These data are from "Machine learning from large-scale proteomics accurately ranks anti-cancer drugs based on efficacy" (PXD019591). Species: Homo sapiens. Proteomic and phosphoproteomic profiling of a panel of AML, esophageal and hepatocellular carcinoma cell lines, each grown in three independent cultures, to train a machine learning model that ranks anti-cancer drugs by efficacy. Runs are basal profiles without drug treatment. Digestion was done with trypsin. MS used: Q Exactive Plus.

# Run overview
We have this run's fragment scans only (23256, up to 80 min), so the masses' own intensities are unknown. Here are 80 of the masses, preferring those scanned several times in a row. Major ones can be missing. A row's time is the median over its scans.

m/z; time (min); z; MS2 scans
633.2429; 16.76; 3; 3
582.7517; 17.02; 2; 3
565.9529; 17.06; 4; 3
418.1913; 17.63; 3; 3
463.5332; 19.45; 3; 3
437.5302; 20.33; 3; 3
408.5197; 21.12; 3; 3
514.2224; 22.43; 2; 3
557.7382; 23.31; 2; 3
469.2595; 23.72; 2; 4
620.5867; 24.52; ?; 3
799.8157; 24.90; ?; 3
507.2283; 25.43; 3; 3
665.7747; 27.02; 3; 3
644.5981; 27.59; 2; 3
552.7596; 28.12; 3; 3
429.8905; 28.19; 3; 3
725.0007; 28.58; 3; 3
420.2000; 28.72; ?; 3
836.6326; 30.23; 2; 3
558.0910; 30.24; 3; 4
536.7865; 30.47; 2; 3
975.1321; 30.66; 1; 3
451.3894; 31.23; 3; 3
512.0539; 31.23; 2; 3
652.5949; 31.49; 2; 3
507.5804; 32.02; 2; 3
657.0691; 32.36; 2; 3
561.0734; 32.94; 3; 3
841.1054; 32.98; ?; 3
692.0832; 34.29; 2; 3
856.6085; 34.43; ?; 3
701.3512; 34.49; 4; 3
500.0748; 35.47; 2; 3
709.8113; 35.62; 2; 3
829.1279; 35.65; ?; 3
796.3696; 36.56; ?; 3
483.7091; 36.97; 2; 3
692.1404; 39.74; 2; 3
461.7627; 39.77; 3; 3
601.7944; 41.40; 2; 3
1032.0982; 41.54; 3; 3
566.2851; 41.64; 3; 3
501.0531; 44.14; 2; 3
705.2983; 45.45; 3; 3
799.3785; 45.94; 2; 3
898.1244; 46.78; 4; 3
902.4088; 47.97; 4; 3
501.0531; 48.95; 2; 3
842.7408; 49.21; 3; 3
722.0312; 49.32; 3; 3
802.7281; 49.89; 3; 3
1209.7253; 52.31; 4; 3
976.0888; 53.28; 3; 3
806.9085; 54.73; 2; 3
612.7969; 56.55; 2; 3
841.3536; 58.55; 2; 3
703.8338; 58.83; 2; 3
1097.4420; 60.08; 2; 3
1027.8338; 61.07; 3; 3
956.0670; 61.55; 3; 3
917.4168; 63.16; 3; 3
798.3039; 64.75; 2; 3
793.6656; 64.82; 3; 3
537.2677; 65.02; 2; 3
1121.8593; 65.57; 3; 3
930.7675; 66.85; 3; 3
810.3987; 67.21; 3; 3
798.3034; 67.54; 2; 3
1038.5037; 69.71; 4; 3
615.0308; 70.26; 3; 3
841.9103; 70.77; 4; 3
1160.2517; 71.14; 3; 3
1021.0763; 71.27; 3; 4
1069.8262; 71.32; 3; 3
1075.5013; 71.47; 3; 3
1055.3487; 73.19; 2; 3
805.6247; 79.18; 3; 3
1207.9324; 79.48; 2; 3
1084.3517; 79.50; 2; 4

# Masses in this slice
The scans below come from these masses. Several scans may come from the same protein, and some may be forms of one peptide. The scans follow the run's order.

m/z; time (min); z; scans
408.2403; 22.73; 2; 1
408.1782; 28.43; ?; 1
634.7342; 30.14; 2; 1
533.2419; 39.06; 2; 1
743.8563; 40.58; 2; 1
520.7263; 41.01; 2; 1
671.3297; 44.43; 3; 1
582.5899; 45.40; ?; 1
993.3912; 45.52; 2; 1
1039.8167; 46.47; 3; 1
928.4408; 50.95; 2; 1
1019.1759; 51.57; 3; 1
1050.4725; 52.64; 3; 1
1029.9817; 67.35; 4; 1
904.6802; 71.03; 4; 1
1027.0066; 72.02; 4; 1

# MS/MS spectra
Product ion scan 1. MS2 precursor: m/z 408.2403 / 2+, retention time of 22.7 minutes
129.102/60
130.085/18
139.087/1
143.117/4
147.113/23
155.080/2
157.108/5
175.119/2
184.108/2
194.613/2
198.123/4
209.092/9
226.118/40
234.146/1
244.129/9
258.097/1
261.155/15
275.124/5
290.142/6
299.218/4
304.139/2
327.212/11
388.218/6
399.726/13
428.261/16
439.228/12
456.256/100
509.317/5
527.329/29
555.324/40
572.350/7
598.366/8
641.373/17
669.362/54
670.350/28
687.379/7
Possible peptides: {"RGLEVNK": "tentative"}
From: Coronin-1A (CORO1A, P31146), if the peptide is right
Fragment ions:
  129.102 y1-H2O
  130.085 y1-NH3
  147.113 y1
  244.129 y2-NH3
  261.155 y2
  299.218 a3
  327.212 b3
  399.726 precursor-NH3²⁺
  428.261 a4
  439.228 b4-NH3
  456.256 b4
  527.329 a5
  555.324 b5
  641.373 a6
  669.362 b6

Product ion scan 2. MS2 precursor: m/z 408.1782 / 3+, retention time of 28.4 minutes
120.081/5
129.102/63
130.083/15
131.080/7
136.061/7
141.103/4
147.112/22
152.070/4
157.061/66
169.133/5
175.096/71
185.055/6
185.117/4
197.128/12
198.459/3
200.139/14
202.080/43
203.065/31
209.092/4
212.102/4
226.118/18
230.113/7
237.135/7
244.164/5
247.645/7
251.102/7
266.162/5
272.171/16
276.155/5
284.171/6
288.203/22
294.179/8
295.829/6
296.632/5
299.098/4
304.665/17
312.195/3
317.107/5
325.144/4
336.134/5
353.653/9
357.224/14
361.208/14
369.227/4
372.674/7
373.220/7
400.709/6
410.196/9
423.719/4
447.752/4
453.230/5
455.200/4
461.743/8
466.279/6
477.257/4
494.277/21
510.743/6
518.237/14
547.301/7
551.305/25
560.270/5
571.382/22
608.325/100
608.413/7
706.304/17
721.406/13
Possible peptides: {"SDSNLGGHS(+79.97)IR": "firm"}
From: Zinc finger protein 638 (ZNF638, Q14966)
Fragment ions:
  185.055 b2-H2O
  203.065 b2
  247.645 y4-H3PO4²⁺
  276.155 y5-H3PO4²⁺
  288.203 y2
  296.632 y4²⁺
  299.098 internal DSN-H2O
  304.665 y6-H3PO4²⁺
  317.107 internal DSN
  325.144 y5²⁺
  353.653 y6²⁺
  357.224 y3-H3PO4
  361.208 y7-H3PO4²⁺
  410.196 y7²⁺
  455.200 y3
  461.743 y9-H3PO4²⁺
  494.277 y4-H3PO4
  510.743 y9²⁺
  551.305 y5-H3PO4
  608.325 y6-H3PO4
  706.304 y6
  721.406 y7-H3PO4

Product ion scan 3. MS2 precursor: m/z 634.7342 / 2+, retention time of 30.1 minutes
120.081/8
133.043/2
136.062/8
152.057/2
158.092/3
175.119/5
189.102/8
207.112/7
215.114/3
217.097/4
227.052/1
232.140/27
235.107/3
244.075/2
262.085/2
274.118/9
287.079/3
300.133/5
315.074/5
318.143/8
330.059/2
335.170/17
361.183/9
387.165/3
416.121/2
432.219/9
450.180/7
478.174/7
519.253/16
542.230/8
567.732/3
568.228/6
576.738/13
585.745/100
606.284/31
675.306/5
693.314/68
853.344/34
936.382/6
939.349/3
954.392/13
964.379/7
Possible peptides: {"S(+79.97)FTC(+57.02)SSSAEGR": "good", "SFT(+79.97)C(+57.02)SSSAEGR": "speculative"}
Same sequence; the site is what is uncertain.
From: Phosphatidylinositol 3,4,5-trisphosphate 5-phosphatase 1 (INPP5D, Q92835)
Fragment ions (first sequence):
  120.081 imm. F
  133.043 imm. C(cam)
  158.092 y1-NH3
  175.119 y1
  215.114 y2-NH3
  217.097 b2-H3PO4
  232.140 y2
  244.075 internal TC(+57.02)-H2O
  262.085 internal TC(+57.02)
  287.079 a2
  315.074 b2
  318.143 b3-H3PO4
  361.183 y3
  416.121 b3
  432.219 y4
  478.174 b4-H3PO4
  519.253 y5
  542.230 y10-H2O²⁺
  585.745 precursor-H3PO4²⁺
  606.284 y6
  675.306 y7-H2O
  693.314 y7
  853.344 y8
  936.382 y9-H2O
  939.349 b9-H3PO4
  954.392 y9

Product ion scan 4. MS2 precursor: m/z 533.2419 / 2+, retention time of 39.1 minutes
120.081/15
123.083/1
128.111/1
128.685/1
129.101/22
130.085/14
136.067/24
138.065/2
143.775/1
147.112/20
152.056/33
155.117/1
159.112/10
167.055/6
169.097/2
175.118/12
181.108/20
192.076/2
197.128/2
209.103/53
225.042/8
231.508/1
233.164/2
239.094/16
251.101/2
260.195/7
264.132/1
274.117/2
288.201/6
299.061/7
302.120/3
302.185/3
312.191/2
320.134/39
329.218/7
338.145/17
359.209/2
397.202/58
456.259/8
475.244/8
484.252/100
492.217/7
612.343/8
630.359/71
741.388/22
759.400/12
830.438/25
Possible peptides: {"HAEPGFS(+79.97)LK": "firm"}
From: Membrane-associated tyrosine- and threonine-specific cdc2-inhibitory kinase (PKMYT1, Q99640)
Fragment ions:
  120.081 imm. F
  129.101 y1-H2O
  130.085 y1-NH3
  147.112 y1
  181.108 a2
  209.103 b2
  260.195 y2
  320.134 b3-H2O
  329.218 y3-H3PO4
  338.145 b3
  484.252 precursor-H3PO4²⁺
  492.217 b5
  630.359 y6-H3PO4
  759.400 y7-H3PO4
  830.438 y8-H3PO4

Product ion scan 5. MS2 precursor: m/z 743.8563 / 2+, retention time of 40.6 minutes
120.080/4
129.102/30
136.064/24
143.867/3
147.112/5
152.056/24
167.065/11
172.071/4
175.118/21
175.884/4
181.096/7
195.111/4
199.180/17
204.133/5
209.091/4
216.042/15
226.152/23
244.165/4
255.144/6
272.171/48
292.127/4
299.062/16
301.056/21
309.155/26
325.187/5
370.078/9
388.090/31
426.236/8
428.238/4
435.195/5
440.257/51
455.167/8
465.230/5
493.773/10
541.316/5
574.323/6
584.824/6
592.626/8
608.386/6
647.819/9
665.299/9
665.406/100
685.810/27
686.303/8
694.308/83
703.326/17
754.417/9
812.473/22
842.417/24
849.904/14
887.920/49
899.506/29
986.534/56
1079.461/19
Possible peptides: {"YGS(+79.97)LSSFPKPAPR": "tentative", "Y(+79.97)GSLSSFPKPAPR": "tentative"}
Same sequence; the site is what is uncertain.
From: Phosphatidylinositol 3,4,5-trisphosphate 5-phosphatase 1 (INPP5D, Q92835)
Fragment ions (first sequence):
  120.080 imm. F
  175.118 y1
  226.152 internal PK
  255.144 y2-NH3
  272.171 y2
  370.078 b3-H2O
  388.090 b3
  440.257 y4
  493.773 y9²⁺
  584.824 y11-H3PO4²⁺
  665.406 y6
  812.473 y7
  899.506 y8
  986.534 y9

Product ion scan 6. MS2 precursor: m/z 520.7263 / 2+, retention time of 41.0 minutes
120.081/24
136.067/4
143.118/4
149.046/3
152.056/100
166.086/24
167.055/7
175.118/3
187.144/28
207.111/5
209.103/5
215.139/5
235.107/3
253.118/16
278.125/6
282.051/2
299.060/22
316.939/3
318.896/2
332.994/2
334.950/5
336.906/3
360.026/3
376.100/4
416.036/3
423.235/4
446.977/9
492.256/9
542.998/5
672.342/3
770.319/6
Possible peptides: {"TIAHS(+79.97)PTSF": "firm"}
From: Histone-lysine N-methyltransferase 2A (KMT2A, Q03164)
Fragment ions:
  120.081 imm. F
  166.086 y1
  187.144 a2
  215.139 b2
  235.107 y2-H2O
  253.118 y2
  376.100 internal AHS(+79.97)
  423.235 b4
  492.256 b5-H3PO4
  770.319 b7-H2O

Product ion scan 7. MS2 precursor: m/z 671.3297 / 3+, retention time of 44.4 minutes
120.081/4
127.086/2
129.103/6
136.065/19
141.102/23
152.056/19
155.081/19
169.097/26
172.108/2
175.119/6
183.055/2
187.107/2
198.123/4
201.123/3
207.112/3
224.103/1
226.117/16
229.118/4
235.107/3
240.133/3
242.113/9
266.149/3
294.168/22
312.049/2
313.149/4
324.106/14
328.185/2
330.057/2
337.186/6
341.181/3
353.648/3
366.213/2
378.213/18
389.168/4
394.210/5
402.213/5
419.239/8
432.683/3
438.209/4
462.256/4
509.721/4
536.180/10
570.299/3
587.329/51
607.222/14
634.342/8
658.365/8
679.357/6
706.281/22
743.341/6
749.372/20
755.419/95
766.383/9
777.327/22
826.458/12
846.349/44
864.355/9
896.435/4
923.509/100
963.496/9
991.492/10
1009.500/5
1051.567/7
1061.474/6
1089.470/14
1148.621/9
Possible peptides: {"RS(+79.97)PDAVASPGAPAPAPAPFR": "firm"}
From: Homeobox protein unc-4 homolog (UNCX, A6NJT0)
Fragment ions:
  120.081 imm. F
  127.086 internal PG-CO
  141.102 internal AP-CO
  155.081 internal PG
  169.097 internal AP
  175.119 y1
  224.103 internal SPG-H2O
  226.117 internal PGA
  240.133 internal APA
  242.113 internal SPG
  266.149 internal PAP
  294.168 y5²⁺
  313.149 internal ASPG
  324.106 b2
  337.186 internal APAP
  353.648 b6²⁺
  378.213 y7²⁺
  389.168 b7²⁺
  394.210 internal PGAPA
  402.213 y3-NH3
  419.239 y3
  432.683 b8²⁺
  438.209 b4-H3PO4
  462.256 y9²⁺
  509.721 b10²⁺
  536.180 b4
  570.299 y5-NH3
  587.329 y5
  607.222 b5
  658.365 y6
  679.357 b7-H3PO4
  755.419 y7
  766.383 b8-H3PO4
  777.327 b7
  826.458 y8
  846.349 b8-H2O
  864.355 b8
  923.509 y9
  991.492 b11-H3PO4
  1051.567 y11
  1061.474 a11
  1089.470 b11
  1148.621 y12

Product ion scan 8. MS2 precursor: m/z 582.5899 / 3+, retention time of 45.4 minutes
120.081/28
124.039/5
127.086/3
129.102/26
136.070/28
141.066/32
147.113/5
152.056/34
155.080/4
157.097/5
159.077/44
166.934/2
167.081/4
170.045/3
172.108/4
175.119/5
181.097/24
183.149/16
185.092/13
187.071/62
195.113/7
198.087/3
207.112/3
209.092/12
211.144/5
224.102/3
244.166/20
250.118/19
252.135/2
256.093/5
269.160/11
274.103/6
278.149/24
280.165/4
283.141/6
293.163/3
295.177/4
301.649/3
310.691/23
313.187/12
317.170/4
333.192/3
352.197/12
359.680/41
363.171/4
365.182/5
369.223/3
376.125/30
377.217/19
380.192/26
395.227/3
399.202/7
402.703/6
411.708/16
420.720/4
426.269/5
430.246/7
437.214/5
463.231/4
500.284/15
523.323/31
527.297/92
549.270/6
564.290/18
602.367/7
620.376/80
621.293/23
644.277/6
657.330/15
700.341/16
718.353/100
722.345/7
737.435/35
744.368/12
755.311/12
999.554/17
Possible peptides: {"GESPPT(+79.97)PPGQPPIS(+79.97)PK": "good", "GES(+79.97)PPTPPGQPPIS(+79.97)PK": "speculative"}
Same sequence; the site is what is uncertain.
From: Phosphatidylinositol 3,4,5-trisphosphate 5-phosphatase 1 (INPP5D, Q92835)
Fragment ions (first sequence):
  127.086 internal PG-CO
  129.102 y1-H2O
  147.113 y1
  155.080 internal PG
  157.097 y3-H3PO4²⁺
  159.077 a2
  167.081 internal SP-H2O
  183.149 internal PI-CO
  185.092 internal SP
  187.071 b2
  195.113 internal PP
  211.144 internal PI
  244.166 y2
  252.135 internal PPG
  256.093 b3-H2O
  274.103 b3
  283.141 internal PGQ
  310.691 y6-H3PO4²⁺
  313.187 y3-H3PO4
  359.680 y6²⁺
  376.125 internal PPT(+79.97)
  380.192 internal PPGQ
  426.269 y4-H3PO4
  500.284 y10-H3PO4²⁺
  523.323 y5-H3PO4
  549.270 y10²⁺
  620.376 y6-H3PO4
  700.341 y6-H2O
  718.353 y6
  999.554 y10-H3PO4

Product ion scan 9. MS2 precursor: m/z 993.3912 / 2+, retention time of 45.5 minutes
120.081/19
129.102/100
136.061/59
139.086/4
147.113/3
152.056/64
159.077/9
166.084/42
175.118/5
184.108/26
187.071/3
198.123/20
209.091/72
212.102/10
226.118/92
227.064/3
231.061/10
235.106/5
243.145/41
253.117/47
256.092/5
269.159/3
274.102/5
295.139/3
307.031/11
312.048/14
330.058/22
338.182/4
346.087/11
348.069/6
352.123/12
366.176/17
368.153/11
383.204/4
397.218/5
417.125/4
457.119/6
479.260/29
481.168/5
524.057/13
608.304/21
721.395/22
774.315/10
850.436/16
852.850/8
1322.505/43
Possible peptides: {"NKPGPNIES(+79.97)GNEDDDASF": "good"}
From: Eukaryotic translation initiation factor 5B (EIF5B, O60841)
Fragment ions:
  120.081 imm. F
  166.084 y1
  226.118 b2-NH3
  235.106 y2-H2O
  243.145 b2
  253.117 y2
  256.092 internal DAS-H2O
  274.102 internal DAS
  346.087 internal DDD
  366.176 internal PGPN
  397.218 b4
  417.125 internal DDDA
  479.260 internal PGPNI
  608.304 b6
  721.395 b7
  850.436 b8

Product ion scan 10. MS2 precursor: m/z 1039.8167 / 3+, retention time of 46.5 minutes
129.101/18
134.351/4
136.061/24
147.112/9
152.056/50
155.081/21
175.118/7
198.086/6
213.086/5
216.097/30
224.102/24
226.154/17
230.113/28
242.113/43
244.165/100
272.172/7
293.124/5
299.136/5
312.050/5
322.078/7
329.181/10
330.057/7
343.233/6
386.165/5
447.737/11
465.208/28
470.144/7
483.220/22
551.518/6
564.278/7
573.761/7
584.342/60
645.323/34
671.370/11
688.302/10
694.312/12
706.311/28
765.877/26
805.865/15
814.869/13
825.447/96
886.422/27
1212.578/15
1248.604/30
Possible peptides: {"TNLTSQSSTTNLPGSPGSPGSPGS(+79.97)PGSPGSVPK": "fair", "TNLTSQSSTTNLPGSPGSPGS(+79.97)PGSPGSPGSVPK": "speculative"}
Same sequence; the site is what is uncertain.
From: Serine/threonine-protein phosphatase 4 regulatory subunit 3A (PPP4R3A, Q6IN85)
Fragment ions (first sequence):
  129.101 y1-H2O
  147.112 y1
  155.081 internal PG
  198.086 b2-H2O
  216.097 b2
  224.102 internal PGS-H2O
  226.154 y2-H2O
  242.113 internal PGS
  244.165 y2
  299.136 internal GSPG
  322.078 internal PGS(+79.97)
  329.181 b3
  343.233 y3
  447.737 y10-H3PO4²⁺
  483.220 internal PGSPGS
  573.761 y12²⁺
  584.342 y6
  645.323 b6
  671.370 y7
  694.312 y15²⁺
  765.877 y18-H3PO4²⁺
  805.865 y18-H2O²⁺
  814.869 y18²⁺
  825.447 y9
  1248.604 b12

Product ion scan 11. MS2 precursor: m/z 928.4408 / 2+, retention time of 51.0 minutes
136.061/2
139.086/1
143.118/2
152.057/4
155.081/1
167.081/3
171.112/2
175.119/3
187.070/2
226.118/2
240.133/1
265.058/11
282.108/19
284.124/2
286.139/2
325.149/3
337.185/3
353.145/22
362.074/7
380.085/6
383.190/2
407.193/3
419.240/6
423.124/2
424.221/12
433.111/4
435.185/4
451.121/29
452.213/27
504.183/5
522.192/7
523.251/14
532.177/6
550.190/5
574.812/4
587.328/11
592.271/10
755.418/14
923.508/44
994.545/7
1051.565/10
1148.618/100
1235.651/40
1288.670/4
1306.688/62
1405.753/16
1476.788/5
Compared with scan 7, the neutral mass is about 156.10 Da lighter. Recurring here: scan 7's y1, y3, y5, y7, y9, y11 and y12. Moved by the same mass: that scan's b4 to 380.085 (b3 here), b5 to 451.121 (b4 here).
Possible peptides: {"S(+79.97)PDAVASPGAPAPAPAPFR": "firm"}
From: Homeobox protein unc-4 homolog (UNCX, A6NJT0)
Fragment ions:
  143.118 internal AV-CO
  155.081 internal PG
  167.081 b2-H3PO4
  171.112 internal AV
  175.119 y1
  187.070 internal DA
  226.118 internal PGA
  240.133 internal APA
  265.058 b2
  282.108 b3-H3PO4
  284.124 internal PDA
  286.139 internal DAV
  337.185 internal APAP
  353.145 b4-H3PO4
  362.074 b3-H2O
  380.085 b3
  383.190 internal PDAV
  419.240 y3
  423.124 a4
  433.111 b4-H2O
  451.121 b4
  452.213 b5-H3PO4
  522.192 a5
  523.251 b6-H3PO4
  532.177 b5-H2O
  550.190 b5
  574.812 y12²⁺
  587.328 y5
  755.418 y7
  923.508 y9
  994.545 y10
  1051.565 y11
  1148.618 y12
  1235.651 y13
  1288.670 y14-H2O
  1306.688 y14
  1405.753 y15
  1476.788 y16

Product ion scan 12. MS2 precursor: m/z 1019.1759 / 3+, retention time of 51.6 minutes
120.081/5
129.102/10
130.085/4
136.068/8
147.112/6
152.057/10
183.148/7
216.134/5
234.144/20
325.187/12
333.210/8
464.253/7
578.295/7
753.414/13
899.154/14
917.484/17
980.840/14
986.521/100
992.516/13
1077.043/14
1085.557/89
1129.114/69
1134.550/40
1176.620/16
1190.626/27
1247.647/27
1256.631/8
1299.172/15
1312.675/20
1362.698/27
Possible peptides: {"FDQQLS(+79.97)PGLRPRPQVPGEANPINMVSK": "good"}
From: Phosphatidylinositol 3,4,5-trisphosphate 5-phosphatase 1 (INPP5D, Q92835)
Fragment ions:
  120.081 imm. F
  129.102 y1-H2O
  130.085 y1-NH3
  147.112 y1
  216.134 y2-H2O
  234.144 y2
  325.187 internal PQV
  333.210 y3
  464.253 y4
  578.295 y5
  917.484 y17²⁺
  986.521 precursor-H3PO4³⁺
  1085.557 b20-H3PO4²⁺
  1129.114 y21²⁺
  1134.550 b20²⁺
  1190.626 b22-H3PO4²⁺
  1247.647 b23-H3PO4²⁺
  1256.631 y12
  1362.698 b25-H3PO4²⁺

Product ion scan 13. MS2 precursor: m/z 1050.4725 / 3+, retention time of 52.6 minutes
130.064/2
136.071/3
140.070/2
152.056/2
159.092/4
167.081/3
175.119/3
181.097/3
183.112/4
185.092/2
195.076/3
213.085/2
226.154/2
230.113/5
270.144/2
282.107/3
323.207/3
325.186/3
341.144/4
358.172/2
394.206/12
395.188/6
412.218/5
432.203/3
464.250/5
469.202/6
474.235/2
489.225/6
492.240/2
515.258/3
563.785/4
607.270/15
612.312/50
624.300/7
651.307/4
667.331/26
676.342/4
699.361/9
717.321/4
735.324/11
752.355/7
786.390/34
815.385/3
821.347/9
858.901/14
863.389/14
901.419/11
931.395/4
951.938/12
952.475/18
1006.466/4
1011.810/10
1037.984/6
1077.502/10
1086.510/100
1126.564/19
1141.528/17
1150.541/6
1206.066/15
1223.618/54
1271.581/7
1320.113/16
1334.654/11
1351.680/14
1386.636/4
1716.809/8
Possible peptides: {"QTLS(+79.97)PDQQPTAWSYDQPPKDSPLGPC(+57.02)R": "firm"}
From: Phosphatidylinositol 3,4,5-trisphosphate 5-phosphatase 1 (INPP5D, Q92835)
Fragment ions:
  159.092 imm. W
  167.081 internal SP-H2O
  175.119 y1
  185.092 internal SP
  213.085 b2-NH3
  226.154 internal PK
  230.113 b2
  270.144 internal PTA
  323.207 internal PPK
  325.186 b3-H2O
  341.144 internal PDQ
  412.218 b4-H3PO4
  432.203 y3
  469.202 internal PDQQ
  489.225 y4
  515.258 y9²⁺
  563.785 y10²⁺
  612.312 y11²⁺
  624.300 b6-H3PO4
  667.331 y12-H2O²⁺
  676.342 y12²⁺
  699.361 y6
  752.355 b7-H3PO4
  786.390 y7
  815.385 y14²⁺
  858.901 y15²⁺
  901.419 y8
  951.938 y16²⁺
  1037.984 y18²⁺
  1077.502 y19-H2O²⁺
  1086.510 y19²⁺
  1126.564 y10
  1141.528 y20-H2O²⁺
  1150.541 y20²⁺
  1206.066 y21-NH3²⁺
  1223.618 y11
  1334.654 y12-NH3
  1351.680 y12
  1716.809 y15

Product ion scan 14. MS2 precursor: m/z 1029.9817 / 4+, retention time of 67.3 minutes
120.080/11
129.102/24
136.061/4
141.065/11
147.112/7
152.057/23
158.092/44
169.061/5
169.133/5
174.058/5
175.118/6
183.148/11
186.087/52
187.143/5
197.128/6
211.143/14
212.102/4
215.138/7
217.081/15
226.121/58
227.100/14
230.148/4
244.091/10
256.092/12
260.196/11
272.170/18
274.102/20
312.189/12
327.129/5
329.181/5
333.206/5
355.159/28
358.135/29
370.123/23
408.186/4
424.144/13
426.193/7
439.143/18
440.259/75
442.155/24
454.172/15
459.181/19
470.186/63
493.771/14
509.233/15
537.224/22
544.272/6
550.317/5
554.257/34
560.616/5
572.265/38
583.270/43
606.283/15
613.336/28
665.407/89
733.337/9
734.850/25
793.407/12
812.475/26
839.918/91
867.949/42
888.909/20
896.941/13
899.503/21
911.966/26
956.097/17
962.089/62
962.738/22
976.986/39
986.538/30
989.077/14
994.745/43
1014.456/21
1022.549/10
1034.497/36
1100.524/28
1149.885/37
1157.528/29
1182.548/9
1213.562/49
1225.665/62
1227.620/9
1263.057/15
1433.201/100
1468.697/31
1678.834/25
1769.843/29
Possible peptides: {"NAGDTLPQEDLPLTKPEMFENPLY(+79.97)GS(+79.97)LSSFPKPAPR": "firm"}
From: Phosphatidylinositol 3,4,5-trisphosphate 5-phosphatase 1 (INPP5D, Q92835)
Fragment ions:
  120.080 imm. F
  158.092 a2
  169.061 b2-NH3
  175.118 y1
  183.148 internal LP-CO
  186.087 b2
  187.143 internal TL-CO
  197.128 internal TL-H2O
  211.143 internal LP
  212.102 internal NP
  215.138 internal TL
  217.081 internal DT
  227.100 internal PE
  230.148 internal TK
  244.091 internal EN
  256.092 internal GDT-H2O
  272.170 y2
  274.102 internal GDT
  312.189 internal TLP
  333.206 y6²⁺
  355.159 internal PQE
  358.135 b4
  440.259 y4
  442.155 b5-NH3
  454.172 internal PLY(+79.97)
  459.181 b5
  470.186 internal PQED
  493.771 y9²⁺
  544.272 a6
  550.317 y10²⁺
  554.257 b6-H2O
  572.265 b6
  583.270 internal PQEDL
  613.336 y12-H3PO4²⁺
  665.407 y6
  734.850 y13-H3PO4²⁺
  812.475 y7
  839.918 y15-H3PO4²⁺
  888.909 y15²⁺
  896.941 y16-H3PO4²⁺
  899.503 y8
  986.538 y9
  1100.524 y19-H3PO4²⁺
  1182.548 y30³⁺
  1213.562 y21-H3PO4²⁺
  1225.665 y12-H3PO4
  1433.201 y25-H3PO4²⁺
  1468.697 y13-H3PO4
  1678.834 y15-H3PO4

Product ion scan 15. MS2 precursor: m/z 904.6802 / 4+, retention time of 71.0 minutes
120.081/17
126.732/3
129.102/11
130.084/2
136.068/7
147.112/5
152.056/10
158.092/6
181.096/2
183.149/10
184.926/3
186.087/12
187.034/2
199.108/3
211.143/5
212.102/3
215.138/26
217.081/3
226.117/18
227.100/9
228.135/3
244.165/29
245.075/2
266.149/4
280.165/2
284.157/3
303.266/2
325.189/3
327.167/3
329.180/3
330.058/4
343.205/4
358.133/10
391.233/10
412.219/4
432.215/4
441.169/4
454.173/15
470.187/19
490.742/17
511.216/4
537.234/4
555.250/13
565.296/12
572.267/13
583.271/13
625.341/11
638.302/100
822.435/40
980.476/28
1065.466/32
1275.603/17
Relative to scan 14, the neutral mass is about 501.21 Da lighter. Shared peaks include that scan's b2, b4 and b6. Shifted by that mass, divided by the ion's charge: that scan's y15²⁺ to 638.302 (y11²⁺ here).
Possible peptides: {"NAGDTLPQEDLPLTKPEMFENPLY(+79.97)GSLSSFPK": "good"}
From: Phosphatidylinositol 3,4,5-trisphosphate 5-phosphatase 1 (INPP5D, Q92835)
Fragment ions:
  120.081 imm. F
  129.102 y1-H2O
  147.112 y1
  158.092 a2
  183.149 internal LP-CO
  186.087 b2
  199.108 internal PE-CO
  211.143 internal LP
  212.102 internal NP
  215.138 internal TL
  217.081 internal DT
  226.117 internal PQ
  227.100 internal PE
  244.165 y2
  245.075 internal ED
  358.133 b4
  391.233 y3
  441.169 b5-H2O
  454.173 internal PLY(+79.97)
  470.187 internal PQED
  565.296 y5
  572.267 b6
  583.271 internal PQEDL
  638.302 y11²⁺
  822.435 y8
  1065.466 y9
  1275.603 y11

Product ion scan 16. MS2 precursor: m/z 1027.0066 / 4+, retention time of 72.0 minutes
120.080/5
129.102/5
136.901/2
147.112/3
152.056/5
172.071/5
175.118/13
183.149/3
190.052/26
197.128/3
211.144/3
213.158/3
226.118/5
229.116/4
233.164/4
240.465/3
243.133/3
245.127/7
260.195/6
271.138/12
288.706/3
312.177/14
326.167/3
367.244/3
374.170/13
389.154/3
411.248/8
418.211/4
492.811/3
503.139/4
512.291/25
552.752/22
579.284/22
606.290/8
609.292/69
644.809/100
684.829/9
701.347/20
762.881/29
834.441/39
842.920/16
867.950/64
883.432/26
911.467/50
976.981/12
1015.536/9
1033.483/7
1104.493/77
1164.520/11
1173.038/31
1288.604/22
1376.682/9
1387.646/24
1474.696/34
Possible peptides: {"(+43.01)-QVFAENKDEIALVLFGTDGTDNPLSGGDQYQNITVHR": "tentative"}
From: X-ray repair cross-complementing protein 5 (XRCC5, P13010), if the peptide is right
Fragment ions:
  120.080 imm. F
  172.071 b1
  175.118 y1
  183.149 internal PL-CO
  211.144 internal PL
  213.158 internal LV
  243.133 internal EI
  271.138 b2
  312.177 y2
  411.248 y3
  418.211 b3
  512.291 y4
  552.752 b9²⁺
  609.292 b10²⁺
  644.809 b11²⁺
  701.347 b12²⁺
  842.920 y15²⁺
  1104.493 b9
  1164.520 y22-NH3²⁺
  1173.038 y22²⁺
  1288.604 b11
  1474.696 y13

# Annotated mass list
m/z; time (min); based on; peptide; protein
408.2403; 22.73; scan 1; RGLEVNK (uncertain); CORO1A, if the peptide is right
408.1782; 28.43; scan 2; SDSNLGGHS(+79.97)IR; ZNF638
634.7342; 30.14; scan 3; S(+79.97)FTC(+57.02)SSSAEGR (site uncertain); INPP5D
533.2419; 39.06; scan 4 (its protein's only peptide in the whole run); HAEPGFS(+79.97)LK; PKMYT1 (rests on one peptide)
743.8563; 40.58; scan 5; YGS(+79.97)LSSFPKPAPR (site uncertain); INPP5D
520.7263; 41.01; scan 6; TIAHS(+79.97)PTSF; KMT2A
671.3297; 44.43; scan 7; RS(+79.97)PDAVASPGAPAPAPAPFR; UNCX
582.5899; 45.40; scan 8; GESPPT(+79.97)PPGQPPIS(+79.97)PK (site uncertain); INPP5D
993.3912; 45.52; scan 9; NKPGPNIES(+79.97)GNEDDDASF; EIF5B
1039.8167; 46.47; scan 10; TNLTSQSSTTNLPGSPGSPGSPGS(+79.97)PGSPGSVPK (site uncertain); PPP4R3A
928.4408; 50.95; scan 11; S(+79.97)PDAVASPGAPAPAPAPFR; UNCX
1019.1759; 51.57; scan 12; FDQQLS(+79.97)PGLRPRPQVPGEANPINMVSK; INPP5D
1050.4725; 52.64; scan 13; QTLS(+79.97)PDQQPTAWSYDQPPKDSPLGPC(+57.02)R; INPP5D
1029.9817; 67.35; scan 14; NAGDTLPQEDLPLTKPEMFENPLY(+79.97)GS(+79.97)LSSFPKPAPR; INPP5D
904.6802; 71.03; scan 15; NAGDTLPQEDLPLTKPEMFENPLY(+79.97)GSLSSFPK; INPP5D
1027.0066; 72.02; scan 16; (+43.01)-QVFAENKDEIALVLFGTDGTDNPLSGGDQYQNITVHR (only a guess); XRCC5, if the peptide is right

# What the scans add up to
- Scans 3, 5, 8, 12, 13, 14 and 15: 7 peptides of Phosphatidylinositol 3,4,5-trisphosphate 5-phosphatase 1 (INPP5D, Q92835). These scans cover residues 238-264, 931-973, 999-1034 and 1085-1095 of its 1189 residues.
- Scans 7 and 11: 2 peptides of Homeobox protein unc-4 homolog (UNCX, A6NJT0). These scans cover residues 442-461 of its 531 residues.